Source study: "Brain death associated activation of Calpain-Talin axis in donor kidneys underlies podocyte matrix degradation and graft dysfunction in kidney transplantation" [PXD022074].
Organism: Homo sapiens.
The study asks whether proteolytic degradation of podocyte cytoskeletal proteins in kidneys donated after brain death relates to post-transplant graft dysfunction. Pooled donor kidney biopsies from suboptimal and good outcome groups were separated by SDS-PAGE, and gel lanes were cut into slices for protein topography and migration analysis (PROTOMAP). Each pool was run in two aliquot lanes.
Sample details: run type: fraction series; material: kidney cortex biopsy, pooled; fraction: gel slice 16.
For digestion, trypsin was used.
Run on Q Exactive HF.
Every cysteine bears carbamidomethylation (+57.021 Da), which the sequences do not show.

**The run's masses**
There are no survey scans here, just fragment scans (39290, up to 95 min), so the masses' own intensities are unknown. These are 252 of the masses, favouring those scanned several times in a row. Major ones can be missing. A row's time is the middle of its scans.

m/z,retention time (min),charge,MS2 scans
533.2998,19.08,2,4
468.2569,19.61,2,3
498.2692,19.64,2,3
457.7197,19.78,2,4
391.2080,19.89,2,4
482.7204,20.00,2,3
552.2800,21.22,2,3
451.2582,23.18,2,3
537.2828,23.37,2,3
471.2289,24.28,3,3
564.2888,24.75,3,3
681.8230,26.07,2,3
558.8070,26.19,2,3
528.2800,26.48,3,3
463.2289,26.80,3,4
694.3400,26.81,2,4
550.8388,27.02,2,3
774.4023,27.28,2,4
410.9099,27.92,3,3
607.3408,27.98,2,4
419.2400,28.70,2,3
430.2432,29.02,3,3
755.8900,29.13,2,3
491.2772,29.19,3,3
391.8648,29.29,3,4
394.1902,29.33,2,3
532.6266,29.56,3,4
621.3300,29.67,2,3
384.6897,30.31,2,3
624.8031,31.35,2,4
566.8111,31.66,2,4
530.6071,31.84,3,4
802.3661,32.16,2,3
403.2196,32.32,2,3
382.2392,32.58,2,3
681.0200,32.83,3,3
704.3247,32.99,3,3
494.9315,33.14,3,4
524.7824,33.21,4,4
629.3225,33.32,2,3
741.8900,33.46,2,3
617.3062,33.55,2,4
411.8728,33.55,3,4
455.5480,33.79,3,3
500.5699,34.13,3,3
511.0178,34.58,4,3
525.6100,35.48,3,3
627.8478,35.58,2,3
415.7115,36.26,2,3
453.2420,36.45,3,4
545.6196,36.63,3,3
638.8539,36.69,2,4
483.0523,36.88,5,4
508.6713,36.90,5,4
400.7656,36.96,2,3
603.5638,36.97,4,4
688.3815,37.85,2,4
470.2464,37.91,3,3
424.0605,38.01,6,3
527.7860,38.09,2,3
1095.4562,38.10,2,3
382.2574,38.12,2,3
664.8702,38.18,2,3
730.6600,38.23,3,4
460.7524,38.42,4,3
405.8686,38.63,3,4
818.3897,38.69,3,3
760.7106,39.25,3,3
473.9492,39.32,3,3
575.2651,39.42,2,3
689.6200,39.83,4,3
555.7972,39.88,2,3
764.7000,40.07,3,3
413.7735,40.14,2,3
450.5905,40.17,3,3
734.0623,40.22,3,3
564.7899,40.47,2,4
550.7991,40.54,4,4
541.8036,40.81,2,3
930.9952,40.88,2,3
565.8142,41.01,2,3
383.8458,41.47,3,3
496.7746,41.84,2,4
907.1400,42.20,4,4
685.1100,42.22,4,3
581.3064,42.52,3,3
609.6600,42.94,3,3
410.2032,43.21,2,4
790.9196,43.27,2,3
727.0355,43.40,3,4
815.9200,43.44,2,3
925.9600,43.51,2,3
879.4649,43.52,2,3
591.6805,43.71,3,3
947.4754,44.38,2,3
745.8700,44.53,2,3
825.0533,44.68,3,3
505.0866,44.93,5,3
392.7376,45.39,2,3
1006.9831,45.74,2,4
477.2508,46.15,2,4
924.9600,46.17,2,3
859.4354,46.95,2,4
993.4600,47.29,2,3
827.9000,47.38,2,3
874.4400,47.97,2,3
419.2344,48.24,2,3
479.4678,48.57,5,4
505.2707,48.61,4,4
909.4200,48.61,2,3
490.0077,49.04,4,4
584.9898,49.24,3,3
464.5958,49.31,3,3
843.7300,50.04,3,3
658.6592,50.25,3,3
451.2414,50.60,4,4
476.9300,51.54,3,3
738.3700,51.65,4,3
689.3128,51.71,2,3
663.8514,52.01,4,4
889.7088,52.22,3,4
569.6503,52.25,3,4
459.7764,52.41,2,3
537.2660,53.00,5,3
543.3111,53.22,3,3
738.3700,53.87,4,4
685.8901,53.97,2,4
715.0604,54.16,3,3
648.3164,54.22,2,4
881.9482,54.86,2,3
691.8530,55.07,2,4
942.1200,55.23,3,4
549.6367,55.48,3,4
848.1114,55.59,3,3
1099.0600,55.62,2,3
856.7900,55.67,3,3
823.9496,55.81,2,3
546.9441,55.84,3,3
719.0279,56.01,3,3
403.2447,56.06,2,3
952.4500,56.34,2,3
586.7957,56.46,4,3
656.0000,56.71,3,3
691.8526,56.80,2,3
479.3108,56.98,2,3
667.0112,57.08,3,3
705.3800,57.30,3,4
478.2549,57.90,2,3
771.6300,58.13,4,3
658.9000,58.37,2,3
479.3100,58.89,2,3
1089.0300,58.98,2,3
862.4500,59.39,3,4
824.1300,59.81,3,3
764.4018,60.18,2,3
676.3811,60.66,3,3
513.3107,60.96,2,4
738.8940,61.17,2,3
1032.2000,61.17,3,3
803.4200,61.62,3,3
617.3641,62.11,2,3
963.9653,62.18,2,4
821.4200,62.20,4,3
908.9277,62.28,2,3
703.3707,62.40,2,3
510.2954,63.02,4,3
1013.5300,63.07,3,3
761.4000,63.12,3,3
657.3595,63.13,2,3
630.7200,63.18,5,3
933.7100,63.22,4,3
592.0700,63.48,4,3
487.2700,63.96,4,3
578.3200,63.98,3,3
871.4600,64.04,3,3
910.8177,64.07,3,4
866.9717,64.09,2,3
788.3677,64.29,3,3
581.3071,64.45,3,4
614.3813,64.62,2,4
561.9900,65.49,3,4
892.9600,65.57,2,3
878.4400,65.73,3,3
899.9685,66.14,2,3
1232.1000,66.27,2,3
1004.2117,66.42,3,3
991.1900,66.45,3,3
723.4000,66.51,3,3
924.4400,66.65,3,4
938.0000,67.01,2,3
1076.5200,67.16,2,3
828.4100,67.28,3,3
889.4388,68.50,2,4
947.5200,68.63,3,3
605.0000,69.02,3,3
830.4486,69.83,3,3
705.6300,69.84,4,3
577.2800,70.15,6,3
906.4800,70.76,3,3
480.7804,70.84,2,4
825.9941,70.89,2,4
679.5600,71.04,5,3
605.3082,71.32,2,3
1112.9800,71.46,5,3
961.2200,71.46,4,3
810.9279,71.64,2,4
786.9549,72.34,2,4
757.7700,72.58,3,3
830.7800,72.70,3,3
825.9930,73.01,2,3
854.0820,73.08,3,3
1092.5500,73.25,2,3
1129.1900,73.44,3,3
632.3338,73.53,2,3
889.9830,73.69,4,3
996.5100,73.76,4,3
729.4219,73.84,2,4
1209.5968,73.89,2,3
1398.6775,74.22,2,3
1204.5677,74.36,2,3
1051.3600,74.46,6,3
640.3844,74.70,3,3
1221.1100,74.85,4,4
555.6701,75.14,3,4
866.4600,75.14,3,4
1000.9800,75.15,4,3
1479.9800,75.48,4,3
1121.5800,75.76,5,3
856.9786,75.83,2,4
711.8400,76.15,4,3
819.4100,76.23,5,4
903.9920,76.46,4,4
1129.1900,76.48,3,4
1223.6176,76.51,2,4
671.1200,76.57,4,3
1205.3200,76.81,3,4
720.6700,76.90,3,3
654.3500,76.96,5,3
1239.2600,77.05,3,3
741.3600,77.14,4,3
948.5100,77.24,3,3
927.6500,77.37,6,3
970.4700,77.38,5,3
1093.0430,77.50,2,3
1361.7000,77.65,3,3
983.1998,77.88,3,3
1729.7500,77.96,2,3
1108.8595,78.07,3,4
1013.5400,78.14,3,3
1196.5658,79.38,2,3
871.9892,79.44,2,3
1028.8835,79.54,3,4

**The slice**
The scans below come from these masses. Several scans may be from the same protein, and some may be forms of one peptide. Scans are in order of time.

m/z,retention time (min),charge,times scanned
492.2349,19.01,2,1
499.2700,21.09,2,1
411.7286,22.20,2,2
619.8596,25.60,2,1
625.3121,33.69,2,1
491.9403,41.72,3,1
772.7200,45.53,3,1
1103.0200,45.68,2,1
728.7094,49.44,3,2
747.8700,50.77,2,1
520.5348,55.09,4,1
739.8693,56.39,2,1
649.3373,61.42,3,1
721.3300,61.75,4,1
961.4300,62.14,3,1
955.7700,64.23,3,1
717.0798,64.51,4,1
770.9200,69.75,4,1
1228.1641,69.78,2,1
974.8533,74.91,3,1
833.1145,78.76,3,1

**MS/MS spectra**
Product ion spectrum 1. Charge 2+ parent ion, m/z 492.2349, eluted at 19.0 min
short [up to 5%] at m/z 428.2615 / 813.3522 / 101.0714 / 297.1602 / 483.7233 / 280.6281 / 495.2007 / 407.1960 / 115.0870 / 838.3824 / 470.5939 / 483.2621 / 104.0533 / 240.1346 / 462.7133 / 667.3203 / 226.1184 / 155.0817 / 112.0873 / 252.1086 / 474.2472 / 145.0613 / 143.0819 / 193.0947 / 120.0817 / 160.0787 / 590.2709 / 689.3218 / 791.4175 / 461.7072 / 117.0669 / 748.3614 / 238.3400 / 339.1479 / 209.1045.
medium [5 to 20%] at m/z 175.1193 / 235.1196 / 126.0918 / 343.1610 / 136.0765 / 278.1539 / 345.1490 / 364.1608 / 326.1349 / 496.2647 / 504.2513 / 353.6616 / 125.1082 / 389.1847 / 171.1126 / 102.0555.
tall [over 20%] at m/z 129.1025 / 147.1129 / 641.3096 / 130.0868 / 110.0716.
Fragment annotation: 102.0555 [imm E], 104.0533 [imm M], 110.0716 [imm H], 129.1025 [y1-H2O], 130.0868 [y1-NH3], 147.1129 [y1], 171.1126 [b1], 278.1539 [y2], 280.6281 [b5-NH3++], 326.1349 [b3-NH3], 343.1610 [b3], 345.1490 [b6-NH3++], 353.6616 [b6++], 364.1608 [int. PHE], 389.1847 [y3-H2O], 407.1960 [y3], 483.7233 [parent-NH3++], 495.2007 [int. PHEM], 641.3096 [y5], 813.3522 [y7]
Sequence: [+42.0106]-KGDPHEMK
Assignment confidence: 85%
Protein: NADH dehydrogenase [ubiquinone] 1 alpha subcomplex subunit 10, mitochondrial (NDUFA10, O95299)

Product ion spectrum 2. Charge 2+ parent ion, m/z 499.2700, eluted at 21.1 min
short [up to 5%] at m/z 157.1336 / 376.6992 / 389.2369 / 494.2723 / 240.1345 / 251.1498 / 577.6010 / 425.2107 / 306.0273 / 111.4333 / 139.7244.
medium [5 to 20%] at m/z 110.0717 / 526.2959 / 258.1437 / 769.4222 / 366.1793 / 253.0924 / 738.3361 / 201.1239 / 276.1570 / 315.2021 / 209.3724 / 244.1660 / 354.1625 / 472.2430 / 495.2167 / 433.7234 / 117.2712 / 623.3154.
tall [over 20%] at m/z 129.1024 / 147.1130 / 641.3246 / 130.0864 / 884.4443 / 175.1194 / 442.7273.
Fragment annotation: 110.0717 [imm H], 129.1024 [y1-H2O], 130.0864 [y1-NH3], 147.1130 [y1], 201.1239 [a2], 251.1498 [int. HL], 253.0924 [int. DH], 258.1437 [y2-H2O], 276.1570 [y2], 366.1793 [int. DHL], 376.6992 [y6-NH3++], 389.2369 [y3], 433.7234 [y7-H2O++], 442.7273 [y7++], 472.2430 [b4], 494.2723 [int. KDHL], 495.2167 [int. DHLE], 526.2959 [y4], 623.3154 [y5-H2O], 641.3246 [y5], 769.4222 [y6], 884.4443 [y7]
Sequence: LDKDHLEK
Assignment confidence: 99%
Protein: Tryptophan--tRNA ligase, mitochondrial (WARS2, Q9UGM6)

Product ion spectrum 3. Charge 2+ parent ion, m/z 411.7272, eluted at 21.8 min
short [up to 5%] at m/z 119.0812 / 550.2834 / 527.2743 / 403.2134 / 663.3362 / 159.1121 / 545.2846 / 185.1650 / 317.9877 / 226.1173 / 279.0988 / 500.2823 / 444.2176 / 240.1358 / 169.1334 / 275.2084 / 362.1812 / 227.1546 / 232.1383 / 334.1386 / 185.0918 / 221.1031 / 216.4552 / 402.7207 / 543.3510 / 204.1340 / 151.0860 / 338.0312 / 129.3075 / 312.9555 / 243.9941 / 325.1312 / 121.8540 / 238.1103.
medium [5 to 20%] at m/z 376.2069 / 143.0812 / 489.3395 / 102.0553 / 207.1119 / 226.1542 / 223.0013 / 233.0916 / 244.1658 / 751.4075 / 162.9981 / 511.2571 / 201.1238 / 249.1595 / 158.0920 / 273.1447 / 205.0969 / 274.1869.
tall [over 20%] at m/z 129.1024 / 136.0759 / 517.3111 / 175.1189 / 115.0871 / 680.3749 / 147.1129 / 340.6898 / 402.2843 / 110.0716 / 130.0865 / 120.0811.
Fragment annotation: 115.0871 [a2], 136.0759 [imm Y], 143.0812 [b2], 158.0920 [y1-NH3], 175.1189 [y1], 274.1869 [y2], 279.0988 [int. YD], 340.6898 [y5++], 376.2069 [y6++], 402.2843 [y3], 402.7207 [parent-H2O++], 403.2134 [parent-NH3++], 500.2823 [y4-NH3], 517.3111 [y4], 663.3362 [y5-NH3], 680.3749 [y5], 751.4075 [y6]
Sequence: AAYDKVR
Assignment confidence: 99%
Protein: DnaJ homolog subfamily C member 17 (DNAJC17, Q9NVM6)

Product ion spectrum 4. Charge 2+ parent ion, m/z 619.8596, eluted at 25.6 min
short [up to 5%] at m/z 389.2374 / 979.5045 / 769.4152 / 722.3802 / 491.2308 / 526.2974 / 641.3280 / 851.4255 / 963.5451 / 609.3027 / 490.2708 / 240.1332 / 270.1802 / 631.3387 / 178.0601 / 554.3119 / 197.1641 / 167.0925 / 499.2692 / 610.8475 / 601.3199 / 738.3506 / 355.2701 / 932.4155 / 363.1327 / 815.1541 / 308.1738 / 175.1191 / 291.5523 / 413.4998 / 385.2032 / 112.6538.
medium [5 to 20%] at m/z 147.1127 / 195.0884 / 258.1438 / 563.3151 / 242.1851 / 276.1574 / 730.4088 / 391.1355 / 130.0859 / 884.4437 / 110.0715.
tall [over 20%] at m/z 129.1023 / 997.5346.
Against scan 2, this peptide measures about 241.18 Da heavier. Shared peaks include scan 2's y1, y2, y3, y4, y5, y6 and y7. Shifted by that mass, divided by the ion's charge: that scan's y7++ to 563.3151 (y9++ here).
Fragment annotation: 110.0715 [imm H], 129.1023 [y1-H2O], 130.0859 [y1-NH3], 147.1127 [y1], 242.1851 [b2], 258.1438 [y2-H2O], 276.1574 [y2], 355.2701 [b3], 389.2374 [y3], 490.2708 [y8-H2O++], 499.2692 [y8++], 526.2974 [y4], 554.3119 [y9-H2O++], 563.3151 [y9++], 610.8475 [parent-H2O++], 641.3280 [y5], 769.4152 [y6], 884.4437 [y7], 963.5451 [b8], 979.5045 [y8-H2O], 997.5346 [y8]
Sequence: LKLDKDHLEK
Assignment confidence: 99%
Protein: Tryptophan--tRNA ligase, mitochondrial (WARS2, Q9UGM6)

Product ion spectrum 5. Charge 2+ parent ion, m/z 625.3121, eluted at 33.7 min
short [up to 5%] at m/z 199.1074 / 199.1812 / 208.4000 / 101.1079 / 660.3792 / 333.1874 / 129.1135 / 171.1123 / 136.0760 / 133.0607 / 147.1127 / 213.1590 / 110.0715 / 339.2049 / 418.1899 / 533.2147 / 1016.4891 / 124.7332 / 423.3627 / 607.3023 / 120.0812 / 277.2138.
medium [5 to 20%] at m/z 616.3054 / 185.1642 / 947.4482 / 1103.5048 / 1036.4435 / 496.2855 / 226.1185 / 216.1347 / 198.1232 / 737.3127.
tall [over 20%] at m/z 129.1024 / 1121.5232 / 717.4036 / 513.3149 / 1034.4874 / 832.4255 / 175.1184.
Fragment annotation: 101.1079 [a1], 120.0812 [imm F], 129.1135 [imm R], 175.1184 [y1], 198.1232 [b2-H2O], 199.1074 [b2-NH3], 216.1347 [b2], 226.1185 [int. PQ], 418.1899 [b4], 496.2855 [y4-NH3], 513.3149 [y4], 533.2147 [b5], 616.3054 [parent-H2O++], 660.3792 [y5], 717.4036 [y6], 737.3127 [b7], 832.4255 [y7], 947.4482 [y8], 1016.4891 [y9-H2O], 1034.4874 [y9], 1103.5048 [y10-H2O], 1121.5232 [y10]
Sequence: KSSDDGFPQIR
Assignment confidence: 99%
Protein: Sialate O-acetylesterase (SIAE, Q9HAT2)

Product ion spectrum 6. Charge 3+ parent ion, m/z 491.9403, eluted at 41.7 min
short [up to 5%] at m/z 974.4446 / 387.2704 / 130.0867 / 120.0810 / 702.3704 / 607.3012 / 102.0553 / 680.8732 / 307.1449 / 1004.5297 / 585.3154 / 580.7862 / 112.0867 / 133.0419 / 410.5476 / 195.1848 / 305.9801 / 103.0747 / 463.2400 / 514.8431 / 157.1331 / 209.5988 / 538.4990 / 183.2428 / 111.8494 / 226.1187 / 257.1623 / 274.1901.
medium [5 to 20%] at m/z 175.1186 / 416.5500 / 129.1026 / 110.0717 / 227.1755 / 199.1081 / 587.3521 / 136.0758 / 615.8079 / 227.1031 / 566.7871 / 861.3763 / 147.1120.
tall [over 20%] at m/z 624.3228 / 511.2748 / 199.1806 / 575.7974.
Fragment annotation: 102.0553 [imm E], 112.0867 [imm R-NH3], 136.0758 [imm Y], 175.1186 [y1], 199.1081 [int. PE-CO], 199.1806 [a2], 227.1031 [int. PE], 227.1755 [b2], 257.1623 [y2-NH3], 274.1901 [y2], 387.2704 [y3], 416.5500 [y10+++], 511.2748 [y8++], 566.7871 [y9-H2O++], 575.7974 [y9++], 587.3521 [y5], 615.8079 [y10-NH3++], 624.3228 [y10++], 680.8732 [y11++], 702.3704 [y6], 1004.5297 [y8-NH3]
Sequence: LLPEYRDAEIVR
Assignment confidence: 99%
Protein: MYG1 exonuclease (MYG1, Q9HB07)

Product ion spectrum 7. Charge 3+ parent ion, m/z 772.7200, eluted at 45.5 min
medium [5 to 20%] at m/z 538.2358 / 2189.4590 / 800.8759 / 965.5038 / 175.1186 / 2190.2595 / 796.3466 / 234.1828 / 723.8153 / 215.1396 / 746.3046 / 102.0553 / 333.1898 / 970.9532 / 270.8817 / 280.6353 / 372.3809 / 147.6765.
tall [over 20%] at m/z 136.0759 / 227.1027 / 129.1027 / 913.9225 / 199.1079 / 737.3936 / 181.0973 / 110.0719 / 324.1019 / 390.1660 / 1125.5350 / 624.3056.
Fragment annotation: 102.0553 [imm E], 136.0759 [imm Y], 175.1186 [y1], 199.1079 [int. PE-CO], 227.1027 [int. PE], 333.1898 [y3], 624.3056 [y5], 737.3936 [y6], 800.8759 [y13++], 913.9225 [y15++], 965.5038 [y8], 1125.5350 [y9]
Sequence: KTFLPEMSEKCEVLQYSAR
Assignment confidence: 90%
Protein: NADH dehydrogenase [ubiquinone] 1 alpha subcomplex subunit 10, mitochondrial (NDUFA10, O95299)

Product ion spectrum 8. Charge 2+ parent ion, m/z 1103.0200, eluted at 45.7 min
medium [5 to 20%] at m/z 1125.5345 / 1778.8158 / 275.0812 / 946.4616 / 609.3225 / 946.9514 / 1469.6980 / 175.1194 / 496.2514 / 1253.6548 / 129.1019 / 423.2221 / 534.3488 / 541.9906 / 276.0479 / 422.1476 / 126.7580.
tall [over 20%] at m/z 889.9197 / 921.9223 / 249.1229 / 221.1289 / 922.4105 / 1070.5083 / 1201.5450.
Fragment annotation: 175.1194 [y1], 221.1289 [a2], 249.1229 [b2], 496.2514 [y4], 889.9197 [y15-CH4SO++], 921.9223 [y15++], 1125.5345 [y9], 1469.6980 [y12]
Sequence: TFLPEM[+15.9949]SEKCEVLQYSAR with an M+1 precursor
Assignment confidence: 90%
Protein: NADH dehydrogenase [ubiquinone] 1 alpha subcomplex subunit 10, mitochondrial (NDUFA10, O95299)

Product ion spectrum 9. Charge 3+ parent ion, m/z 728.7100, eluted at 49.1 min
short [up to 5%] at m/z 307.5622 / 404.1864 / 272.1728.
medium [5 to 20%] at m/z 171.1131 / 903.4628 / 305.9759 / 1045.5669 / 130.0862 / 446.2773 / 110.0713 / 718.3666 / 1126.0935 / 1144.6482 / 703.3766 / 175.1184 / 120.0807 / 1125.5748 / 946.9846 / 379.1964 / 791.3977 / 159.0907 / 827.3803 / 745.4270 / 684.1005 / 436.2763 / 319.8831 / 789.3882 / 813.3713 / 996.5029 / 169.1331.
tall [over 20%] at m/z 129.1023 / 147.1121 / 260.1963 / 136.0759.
Fragment annotation: 129.1023 [y1-H2O], 130.0862 [y1-NH3], 136.0759 [imm Y], 147.1121 [y1], 159.0907 [imm W], 260.1963 [y2], 379.1964 [b3], 446.2773 [y3], 745.4270 [y5], 813.3713 [b14++], 903.4628 [y15++], 946.9846 [y16++], 1045.5669 [y8], 1144.6482 [y9]
Sequence: KYSPGYNTEVGDKWIWLK
Assignment confidence: 99%
Protein: NADH dehydrogenase [ubiquinone] 1 alpha subcomplex subunit 10, mitochondrial (NDUFA10, O95299)

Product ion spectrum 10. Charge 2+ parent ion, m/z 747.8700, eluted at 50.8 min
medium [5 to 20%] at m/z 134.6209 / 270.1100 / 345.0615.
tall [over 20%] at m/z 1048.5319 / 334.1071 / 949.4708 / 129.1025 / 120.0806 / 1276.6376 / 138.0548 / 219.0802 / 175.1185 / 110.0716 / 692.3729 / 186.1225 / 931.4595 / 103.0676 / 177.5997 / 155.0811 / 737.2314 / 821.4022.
Fragment annotation: 120.0806 [imm F], 155.0811 [b2-CH4SO], 175.1185 [y1], 219.0802 [b2], 270.1100 [b3-CH4SO], 334.1071 [b3], 692.3729 [y5], 821.4022 [y6], 931.4595 [y7-H2O], 949.4708 [y7], 1048.5319 [y8], 1276.6376 [y10]
Sequence: AM[+15.9949]DLVQEEFLQR
Assignment confidence: 99%
Protein: MYG1 exonuclease (MYG1, Q9HB07)

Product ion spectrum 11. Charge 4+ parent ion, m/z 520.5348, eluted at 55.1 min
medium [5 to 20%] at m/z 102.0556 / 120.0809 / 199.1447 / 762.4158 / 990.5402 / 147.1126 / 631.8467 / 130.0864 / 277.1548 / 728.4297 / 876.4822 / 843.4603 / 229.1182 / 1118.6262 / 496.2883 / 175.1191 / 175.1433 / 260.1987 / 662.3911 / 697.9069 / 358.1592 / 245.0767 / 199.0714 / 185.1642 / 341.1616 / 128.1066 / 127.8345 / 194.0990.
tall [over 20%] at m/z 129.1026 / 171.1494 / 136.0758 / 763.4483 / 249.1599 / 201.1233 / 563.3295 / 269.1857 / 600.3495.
Fragment annotation: 102.0556 [imm E], 120.0809 [imm F], 129.1026 [y1-H2O], 130.0864 [y1-NH3], 136.0758 [imm Y], 147.1126 [y1], 171.1494 [a2], 199.1447 [b2], 260.1987 [y2], 341.1616 [int. GPW], 358.1592 [int. EDI], 600.3495 [y5], 697.9069 [y11++], 762.4158 [y12++], 843.4603 [y7], 876.4822 [y14++], 990.5402 [y8], 1118.6262 [y9]
Sequence: VVEDIEYLKFDKGPWLK
Assignment confidence: 99%
Protein: NADH dehydrogenase [ubiquinone] 1 alpha subcomplex subunit 10, mitochondrial (NDUFA10, O95299)

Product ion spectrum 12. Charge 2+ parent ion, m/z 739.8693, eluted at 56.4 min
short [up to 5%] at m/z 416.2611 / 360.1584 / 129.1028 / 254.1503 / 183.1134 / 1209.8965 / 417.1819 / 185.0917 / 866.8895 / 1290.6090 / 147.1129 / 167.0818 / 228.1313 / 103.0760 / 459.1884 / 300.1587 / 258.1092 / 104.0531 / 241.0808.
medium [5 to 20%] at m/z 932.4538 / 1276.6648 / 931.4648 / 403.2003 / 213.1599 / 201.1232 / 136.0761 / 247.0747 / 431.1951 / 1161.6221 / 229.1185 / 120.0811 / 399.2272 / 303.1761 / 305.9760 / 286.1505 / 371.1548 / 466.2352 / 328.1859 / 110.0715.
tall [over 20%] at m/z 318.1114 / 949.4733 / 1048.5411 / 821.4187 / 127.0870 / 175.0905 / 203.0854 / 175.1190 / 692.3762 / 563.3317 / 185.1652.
Against scan 10, the neutral mass is about 16.00 Da lighter. The peaks in common include that scan's y1, y5, y6, y7, y8 and y10. Moved by the same mass: that scan's b2 to 203.0854, b3 to 318.1114.
Fragment annotation: 104.0531 [imm M], 120.0811 [imm F], 175.0905 [a2], 175.1190 [y1], 185.1652 [int. LV-CO], 201.1232 [int. DL-CO], 203.0854 [b2], 213.1599 [int. LV], 229.1185 [int. DL], 247.0747 [int. MD], 258.1092 [int. QE], 286.1505 [y2-NH3], 303.1761 [y2], 318.1114 [b3], 328.1859 [int. DLV], 360.1584 [int. MDL], 399.2272 [y3-NH3], 403.2003 [a4], 416.2611 [y3], 431.1951 [b4], 466.2352 [y7-H2O++], 563.3317 [y4], 692.3762 [y5], 821.4187 [y6], 931.4648 [y7-H2O], 932.4538 [y7-NH3], 949.4733 [y7], 1048.5411 [y8], 1161.6221 [y9], 1276.6648 [y10]
Sequence: AMDLVQEEFLQR
Assignment confidence: 99%
Protein: MYG1 exonuclease (MYG1, Q9HB07)

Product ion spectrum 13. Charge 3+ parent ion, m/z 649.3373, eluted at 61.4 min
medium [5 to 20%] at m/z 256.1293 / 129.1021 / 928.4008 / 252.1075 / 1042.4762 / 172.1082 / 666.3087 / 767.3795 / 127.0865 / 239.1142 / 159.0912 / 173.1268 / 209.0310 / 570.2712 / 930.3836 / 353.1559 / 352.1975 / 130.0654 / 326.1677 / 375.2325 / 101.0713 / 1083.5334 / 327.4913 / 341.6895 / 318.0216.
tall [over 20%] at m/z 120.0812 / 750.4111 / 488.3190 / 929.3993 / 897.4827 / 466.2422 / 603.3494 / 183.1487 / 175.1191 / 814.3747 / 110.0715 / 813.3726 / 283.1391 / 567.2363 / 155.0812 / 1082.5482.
Fragment annotation: 101.0713 [imm Q], 110.0715 [imm H], 120.0812 [imm F], 127.0865 [int. GP-CO], 155.0812 [int. GP], 175.1191 [y1], 239.1142 [int. TH], 252.1075 [int. HN], 283.1391 [int. PGQ], 352.1975 [b3], 353.1559 [int. THN], 375.2325 [y3], 466.2422 [b4], 488.3190 [y4], 603.3494 [y5], 750.4111 [y6], 767.3795 [b7], 897.4827 [y7], 1082.5482 [y9]
Sequence: ITHNPFGPGQFFDLSIR
Assignment confidence: 99%
Protein: Galectin-4 (LGALS4, P56470)

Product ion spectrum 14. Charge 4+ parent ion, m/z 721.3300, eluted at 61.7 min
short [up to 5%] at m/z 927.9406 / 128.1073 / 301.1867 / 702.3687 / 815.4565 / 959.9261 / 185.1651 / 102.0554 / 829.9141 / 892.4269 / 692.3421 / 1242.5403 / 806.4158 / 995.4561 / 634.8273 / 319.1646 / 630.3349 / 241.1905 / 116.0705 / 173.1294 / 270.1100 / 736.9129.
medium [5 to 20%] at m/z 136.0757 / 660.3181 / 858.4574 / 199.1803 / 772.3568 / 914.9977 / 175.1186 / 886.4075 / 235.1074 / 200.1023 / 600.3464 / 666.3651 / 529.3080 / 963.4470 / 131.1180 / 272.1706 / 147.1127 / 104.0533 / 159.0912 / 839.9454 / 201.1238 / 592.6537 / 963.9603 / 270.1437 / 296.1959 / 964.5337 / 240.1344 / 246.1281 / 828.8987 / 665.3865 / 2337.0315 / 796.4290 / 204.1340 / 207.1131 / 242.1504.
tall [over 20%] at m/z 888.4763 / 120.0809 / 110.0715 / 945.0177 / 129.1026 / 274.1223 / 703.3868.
Fragment annotation: 104.0533 [imm M], 110.0715 [imm H], 120.0809 [imm F], 175.1186 [y1], 242.1504 [int. AVA], 272.1706 [y2], 634.8273 [y11++], 666.3651 [y6], 692.3421 [y12++], 772.3568 [y13++], 828.8987 [y14++], 886.4075 [y15++], 959.9261 [y16++], 963.4470 [b9], 995.4561 [y17++]
Sequence: MPNTFMAVAM[+15.9949]DLCDRDSPFGSIHPR with an M+1 precursor
Assignment confidence: 85%
Protein: Sialate O-acetylesterase (SIAE, Q9HAT2)

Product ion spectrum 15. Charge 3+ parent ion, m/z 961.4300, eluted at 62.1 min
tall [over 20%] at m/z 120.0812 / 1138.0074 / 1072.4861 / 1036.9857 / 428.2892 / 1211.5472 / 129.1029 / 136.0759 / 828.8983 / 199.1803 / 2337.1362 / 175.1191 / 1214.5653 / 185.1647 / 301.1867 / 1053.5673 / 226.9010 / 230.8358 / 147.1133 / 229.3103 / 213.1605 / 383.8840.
Fragment annotation: 120.0812 [imm F], 175.1191 [y1], 828.8983 [y14++], 1036.9857 [y18++], 1072.4861 [y19++], 1138.0074 [y20++], 1211.5472 [y21++]
Sequence: M[+15.9949]PNTFMAVAMDLCDRDSPFGSIHPR with an M+1 precursor
Assignment confidence: 50%
Could also be: M[+15.9949]PN[+0.9840]TFMAVAMDLCDRDSPFGSIHPR - 40%
The 1 Da shift has two readings: isotope or deamidation.
Protein: Sialate O-acetylesterase (SIAE, Q9HAT2)

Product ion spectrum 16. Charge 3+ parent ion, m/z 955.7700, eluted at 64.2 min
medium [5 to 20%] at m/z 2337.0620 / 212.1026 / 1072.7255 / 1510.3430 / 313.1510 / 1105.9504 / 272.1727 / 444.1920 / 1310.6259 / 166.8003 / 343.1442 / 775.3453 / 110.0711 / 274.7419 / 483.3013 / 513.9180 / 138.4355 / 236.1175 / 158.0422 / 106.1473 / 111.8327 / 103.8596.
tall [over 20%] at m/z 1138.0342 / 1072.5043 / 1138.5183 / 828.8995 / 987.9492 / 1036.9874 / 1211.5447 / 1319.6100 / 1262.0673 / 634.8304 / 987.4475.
Fragment annotation: 110.0711 [imm H], 212.1026 [int. PN], 272.1727 [y2], 313.1510 [int. PNT], 343.1442 [b3], 444.1920 [b4], 634.8304 [y11++], 828.8995 [y14++], 987.4475 [y17++], 987.9492 [y17++ iso1], 1036.9874 [y18++], 1072.5043 [y19++], 1138.0342 [y20++]
Sequence: MPNTFMAVAMDLCDRDSPFGSIHPR
Assignment confidence: 90%
Protein: Sialate O-acetylesterase (SIAE, Q9HAT2)

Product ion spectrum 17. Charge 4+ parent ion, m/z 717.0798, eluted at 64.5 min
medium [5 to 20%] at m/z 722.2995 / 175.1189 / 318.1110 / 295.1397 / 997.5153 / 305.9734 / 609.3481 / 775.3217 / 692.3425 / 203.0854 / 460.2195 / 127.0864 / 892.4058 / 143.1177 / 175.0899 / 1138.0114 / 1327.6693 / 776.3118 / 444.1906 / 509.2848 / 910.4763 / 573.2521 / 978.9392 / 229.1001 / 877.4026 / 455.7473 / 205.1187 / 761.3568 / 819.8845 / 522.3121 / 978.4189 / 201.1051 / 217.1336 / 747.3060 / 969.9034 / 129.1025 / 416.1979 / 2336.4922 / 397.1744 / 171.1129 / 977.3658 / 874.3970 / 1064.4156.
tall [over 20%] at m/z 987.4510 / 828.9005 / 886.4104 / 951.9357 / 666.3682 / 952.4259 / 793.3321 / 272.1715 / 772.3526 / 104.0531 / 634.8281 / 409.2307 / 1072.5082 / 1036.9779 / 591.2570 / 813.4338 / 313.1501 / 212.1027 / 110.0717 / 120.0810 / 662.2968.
Same neutral mass as scan 16, in a different charge state and at about the same time. The peaks in common include scan 16's b4, y2, y11++, y14++, y17++, y18++, y19++ and y20++.
Fragment annotation: 104.0531 [imm M], 110.0717 [imm H], 120.0810 [imm F], 143.1177 [int. AV-CO], 171.1129 [int. AV], 175.0899 [int. MA-CO], 175.1189 [y1], 201.1051 [a2], 203.0854 [int. MA], 205.1187 [y3++], 212.1027 [int. PN], 229.1001 [b2], 272.1715 [y2], 295.1397 [int. PNT-H2O], 313.1501 [int. PNT], 318.1110 [int. AMD], 409.2307 [y3], 416.1979 [a4], 444.1906 [b4], 455.7473 [y8++], 460.2195 [int. PNTF], 522.3121 [y4], 573.2521 [b5-H2O], 591.2570 [b5], 609.3481 [y5], 634.8281 [y11++], 662.2968 [int. PNTFMA], 666.3682 [y6], 692.3425 [y12++], 722.2995 [b6], 772.3526 [y13++], 775.3217 [b7-H2O], 776.3118 [b7-NH3], 793.3321 [b7], 813.4338 [y7], 819.8845 [y14-H2O++], 828.9005 [y14++], 874.3970 [b8-H2O], 877.4026 [y15-H2O++], 886.4104 [y15++], 892.4058 [b8], 910.4763 [y8], 951.9357 [y16++], 969.9034 [b17-NH3++], 978.4189 [b17++], 978.9392 [y17-NH3++], 987.4510 [y17++], 997.5153 [y9], 1036.9779 [y18++], 1072.5082 [y19++], 1138.0114 [y20++]
Sequence: MPNTFMAVAMDLCDRDSPFGSIHPR
Assignment confidence: 90%
Could also be: PMNTFMAVAMDLCDRDSPFGSIHPR - 5%
The peaks leave doubt about the order of one residue pair.
Protein: Sialate O-acetylesterase (SIAE, Q9HAT2)

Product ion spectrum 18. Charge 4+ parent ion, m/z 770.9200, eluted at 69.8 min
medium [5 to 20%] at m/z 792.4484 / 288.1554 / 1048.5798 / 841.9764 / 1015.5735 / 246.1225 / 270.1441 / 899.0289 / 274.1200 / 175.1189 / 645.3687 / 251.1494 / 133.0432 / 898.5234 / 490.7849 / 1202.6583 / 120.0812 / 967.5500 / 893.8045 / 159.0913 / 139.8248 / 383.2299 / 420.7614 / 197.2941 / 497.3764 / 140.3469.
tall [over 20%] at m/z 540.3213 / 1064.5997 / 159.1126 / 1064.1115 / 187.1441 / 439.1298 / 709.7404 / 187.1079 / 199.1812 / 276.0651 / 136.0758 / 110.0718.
Fragment annotation: 110.0718 [imm H], 133.0432 [imm C(cam)], 136.0758 [imm Y], 159.1126 [a2], 175.1189 [y1], 187.1079 [b2], 251.1494 [int. HL], 270.1441 [b3-H2O], 274.1200 [int. IC], 276.0651 [int. CD], 288.1554 [b3], 383.2299 [b4-H2O], 439.1298 [int. CDY], 490.7849 [y8++], 540.3213 [y9++], 645.3687 [y11-H2O++], 709.7404 [y18+++], 792.4484 [y13++], 841.9764 [y14++], 898.5234 [y15++], 899.0289 [y15++ iso1], 1015.5735 [y17++], 1064.1115 [y18++]
Sequence: SVTICDYLPPHLVIYIDVPVPEVQRR with an M+2 precursor
Assignment confidence: 90%
Protein: NADH dehydrogenase [ubiquinone] 1 alpha subcomplex subunit 10, mitochondrial (NDUFA10, O95299)

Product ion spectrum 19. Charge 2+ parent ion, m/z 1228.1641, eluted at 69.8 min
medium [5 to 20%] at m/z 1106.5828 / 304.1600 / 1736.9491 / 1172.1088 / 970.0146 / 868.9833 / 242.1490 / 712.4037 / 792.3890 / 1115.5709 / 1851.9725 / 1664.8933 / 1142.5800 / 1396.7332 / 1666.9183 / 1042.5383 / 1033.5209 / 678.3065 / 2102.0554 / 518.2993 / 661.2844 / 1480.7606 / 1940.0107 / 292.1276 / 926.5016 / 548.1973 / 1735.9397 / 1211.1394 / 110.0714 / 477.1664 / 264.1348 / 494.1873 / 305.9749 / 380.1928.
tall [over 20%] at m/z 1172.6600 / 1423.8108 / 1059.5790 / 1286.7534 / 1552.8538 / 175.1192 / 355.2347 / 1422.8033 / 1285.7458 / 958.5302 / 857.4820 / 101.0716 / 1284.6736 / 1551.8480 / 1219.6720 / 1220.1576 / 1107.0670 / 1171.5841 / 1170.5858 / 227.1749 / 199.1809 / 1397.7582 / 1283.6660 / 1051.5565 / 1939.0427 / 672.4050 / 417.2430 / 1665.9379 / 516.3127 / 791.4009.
Fragment annotation: 101.0716 [imm Q], 110.0714 [imm H], 175.1192 [y1], 199.1809 [a2], 227.1749 [b2], 242.1490 [int. LQ], 264.1348 [int. QY-CO], 292.1276 [int. QY], 304.1600 [y2], 355.2347 [b3], 380.1928 [int. LEH], 417.2430 [y3], 494.1873 [int. QYSD], 516.3127 [y4], 518.2993 [b4], 672.4050 [y6], 791.4009 [b7], 857.4820 [y8], 958.5302 [y9], 1033.5209 [b9], 1042.5383 [y10-NH3], 1059.5790 [y10], 1142.5800 [a10], 1170.5858 [b10], 1171.5841 [b10 iso1], 1172.6600 [y11], 1283.6660 [b11], 1284.6736 [b11 iso1], 1285.7458 [y12], 1286.7534 [y12 iso1], 1396.7332 [b12], 1422.8033 [y13], 1423.8108 [y13 iso1], 1480.7606 [b13-NH3], 1551.8480 [y14], 1552.8538 [y14 iso1], 1940.0107 [b18]
Sequence: LLQYSDALEHLLTTGQGVVLER
Assignment confidence: 99%
Protein: NADH dehydrogenase [ubiquinone] 1 alpha subcomplex subunit 10, mitochondrial (NDUFA10, O95299)

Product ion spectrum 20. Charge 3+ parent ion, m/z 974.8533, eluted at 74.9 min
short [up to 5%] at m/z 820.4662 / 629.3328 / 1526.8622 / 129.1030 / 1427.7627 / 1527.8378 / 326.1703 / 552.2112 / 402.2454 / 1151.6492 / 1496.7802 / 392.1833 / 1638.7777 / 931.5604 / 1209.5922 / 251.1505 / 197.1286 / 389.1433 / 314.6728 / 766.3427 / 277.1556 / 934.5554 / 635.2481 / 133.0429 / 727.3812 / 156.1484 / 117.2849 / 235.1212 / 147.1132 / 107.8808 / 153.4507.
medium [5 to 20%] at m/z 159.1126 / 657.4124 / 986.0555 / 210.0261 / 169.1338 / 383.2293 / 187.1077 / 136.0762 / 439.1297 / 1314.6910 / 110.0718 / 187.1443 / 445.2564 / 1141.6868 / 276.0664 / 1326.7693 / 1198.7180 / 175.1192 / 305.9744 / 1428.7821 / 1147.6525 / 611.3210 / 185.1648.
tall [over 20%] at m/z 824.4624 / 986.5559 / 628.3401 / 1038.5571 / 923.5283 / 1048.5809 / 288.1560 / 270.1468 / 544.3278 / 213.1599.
Fragment annotation: 110.0718 [imm H], 133.0429 [imm C(cam)], 136.0762 [imm Y], 159.1126 [a2], 169.1338 [int. VP-CO], 175.1192 [y1], 185.1648 [int. LV-CO], 187.1077 [b2], 197.1286 [int. VP], 213.1599 [int. LV], 251.1505 [int. HL], 270.1468 [b3-H2O], 276.0664 [int. CD], 277.1556 [int. YL], 288.1560 [b3], 314.6728 [y5++], 326.1703 [int. VPE], 383.2293 [b4-H2O], 392.1833 [int. DYL], 402.2454 [y3], 439.1297 [int. CDY], 445.2564 [int. LPPH], 552.2112 [int. ICDY], 611.3210 [y5-NH3], 628.3401 [y5], 657.4124 [int. PPHLVI], 820.4662 [y14++], 824.4624 [y7], 923.5283 [y8], 986.0555 [y17++], 986.5559 [y17++ iso1], 1038.5571 [y9], 1151.6492 [y10], 1314.6910 [y11], 1526.8622 [y13]
Sequence: SVTICDYLPPHLVIYIDVPVPEVQR
Assignment confidence: 99%
Protein: NADH dehydrogenase [ubiquinone] 1 alpha subcomplex subunit 10, mitochondrial (NDUFA10, O95299)

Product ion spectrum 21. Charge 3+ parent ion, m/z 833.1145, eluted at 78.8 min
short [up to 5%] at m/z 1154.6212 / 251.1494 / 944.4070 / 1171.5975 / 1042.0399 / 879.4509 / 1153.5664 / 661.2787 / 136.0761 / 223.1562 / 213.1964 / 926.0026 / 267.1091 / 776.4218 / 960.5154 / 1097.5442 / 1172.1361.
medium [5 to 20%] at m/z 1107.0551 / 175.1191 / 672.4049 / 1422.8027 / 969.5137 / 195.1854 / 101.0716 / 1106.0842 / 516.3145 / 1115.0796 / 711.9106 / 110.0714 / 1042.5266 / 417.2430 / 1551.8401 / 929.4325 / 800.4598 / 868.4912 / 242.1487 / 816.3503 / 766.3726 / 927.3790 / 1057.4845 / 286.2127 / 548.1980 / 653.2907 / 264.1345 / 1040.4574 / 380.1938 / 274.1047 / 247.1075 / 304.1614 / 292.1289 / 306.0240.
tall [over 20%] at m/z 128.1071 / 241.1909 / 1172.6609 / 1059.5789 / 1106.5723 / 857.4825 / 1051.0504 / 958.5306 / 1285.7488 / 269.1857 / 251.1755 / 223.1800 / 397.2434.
Compared with scan 19, the neutral mass is about 42.01 Da heavier. Recurring here: that scan's y6, y8, y9, y10, y11, y12, y13 and y14. Moved by the same mass: that scan's b2 to 269.1857, b3 to 397.2434.
Fragment annotation: 101.0716 [imm Q], 110.0714 [imm H], 128.1071 [a1], 136.0761 [imm Y], 175.1191 [y1], 223.1562 [int. HL-CO], 241.1909 [a2], 242.1487 [int. LQ], 251.1494 [int. HL], 251.1755 [b2-H2O], 264.1345 [int. QY-CO], 267.1091 [int. EH], 269.1857 [b2], 274.1047 [int. SDA], 292.1289 [int. QY], 304.1614 [y2], 380.1938 [int. LEH], 397.2434 [b3], 417.2430 [y3], 516.3145 [y4], 672.4049 [y6], 711.9106 [y13++], 776.4218 [y14++], 800.4598 [y7], 857.4825 [y8], 868.4912 [y16++], 926.0026 [y17++], 958.5306 [y9], 960.5154 [y18-H2O++], 969.5137 [y18++], 1042.0399 [y19-H2O++], 1042.5266 [y19-NH3++], 1051.0504 [y19++], 1059.5789 [y10], 1106.0842 [y20-H2O++], 1106.5723 [y20-NH3++], 1115.0796 [y20++], 1172.6609 [y11], 1285.7488 [y12], 1422.8027 [y13], 1551.8401 [y14]
Sequence: [+42.0106]-LLQYSDALEHLLTTGQGVVLER
Assignment confidence: 75%
Protein: NADH dehydrogenase [ubiquinone] 1 alpha subcomplex subunit 10, mitochondrial (NDUFA10, O95299), if the peptide is right

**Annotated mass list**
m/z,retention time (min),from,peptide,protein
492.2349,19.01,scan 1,[+42.0106]-KGDPHEMK,NDUFA10
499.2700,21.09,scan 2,LDKDHLEK,WARS2
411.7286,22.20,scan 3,AAYDKVR,DNAJC17
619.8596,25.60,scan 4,LKLDKDHLEK,WARS2
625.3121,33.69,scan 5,KSSDDGFPQIR,SIAE
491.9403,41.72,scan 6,LLPEYRDAEIVR,MYG1
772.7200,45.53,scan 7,KTFLPEMSEKCEVLQYSAR,NDUFA10
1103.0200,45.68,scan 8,TFLPEM[+15.9949]SEKCEVLQYSAR with an M+1 precursor,NDUFA10
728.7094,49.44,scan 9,KYSPGYNTEVGDKWIWLK,NDUFA10
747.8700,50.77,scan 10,AM[+15.9949]DLVQEEFLQR,MYG1
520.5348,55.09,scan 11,VVEDIEYLKFDKGPWLK,NDUFA10
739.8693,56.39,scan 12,AMDLVQEEFLQR,MYG1
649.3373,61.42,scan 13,ITHNPFGPGQFFDLSIR,LGALS4
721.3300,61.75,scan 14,MPNTFMAVAM[+15.9949]DLCDRDSPFGSIHPR with an M+1 precursor,SIAE
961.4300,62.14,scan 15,M[+15.9949]PNTFMAVAMDLCDRDSPFGSIHPR with an M+1 precursor (uncertain),SIAE
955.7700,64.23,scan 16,MPNTFMAVAMDLCDRDSPFGSIHPR,SIAE
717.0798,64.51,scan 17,MPNTFMAVAMDLCDRDSPFGSIHPR,SIAE
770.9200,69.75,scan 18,SVTICDYLPPHLVIYIDVPVPEVQRR with an M+2 precursor,NDUFA10
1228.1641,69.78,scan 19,LLQYSDALEHLLTTGQGVVLER,NDUFA10
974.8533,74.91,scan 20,SVTICDYLPPHLVIYIDVPVPEVQR,NDUFA10
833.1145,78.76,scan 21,[+42.0106]-LLQYSDALEHLLTTGQGVVLER (uncertain),"NDUFA10, if the peptide is right"

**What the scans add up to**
- Scans 1, 7, 8, 9, 11, 18, 19 and 20: 8 peptides of NADH dehydrogenase [ubiquinone] 1 alpha subcomplex subunit 10, mitochondrial (NDUFA10, O95299). These scans cover residues 140-161, 192-217, 221-228, 243-261, 269-285 and 338-355 of its 355 residues. Scan 21 may belong here too.
- Scans 2 and 4: 2 peptides of Tryptophan--tRNA ligase, mitochondrial (WARS2, Q9UGM6). These scans cover residues 324-333 of its 360 residues.
- Scans 5, 14, 15, 16 and 17: 2 peptides of Sialate O-acetylesterase (SIAE, Q9HAT2). These scans cover residues 330-340 and 355-379 of its 523 residues.
- Scans 6, 10 and 12: 2 peptides of MYG1 exonuclease (MYG1, Q9HB07). These scans cover residues 67-78 and 220-231 of its 376 residues.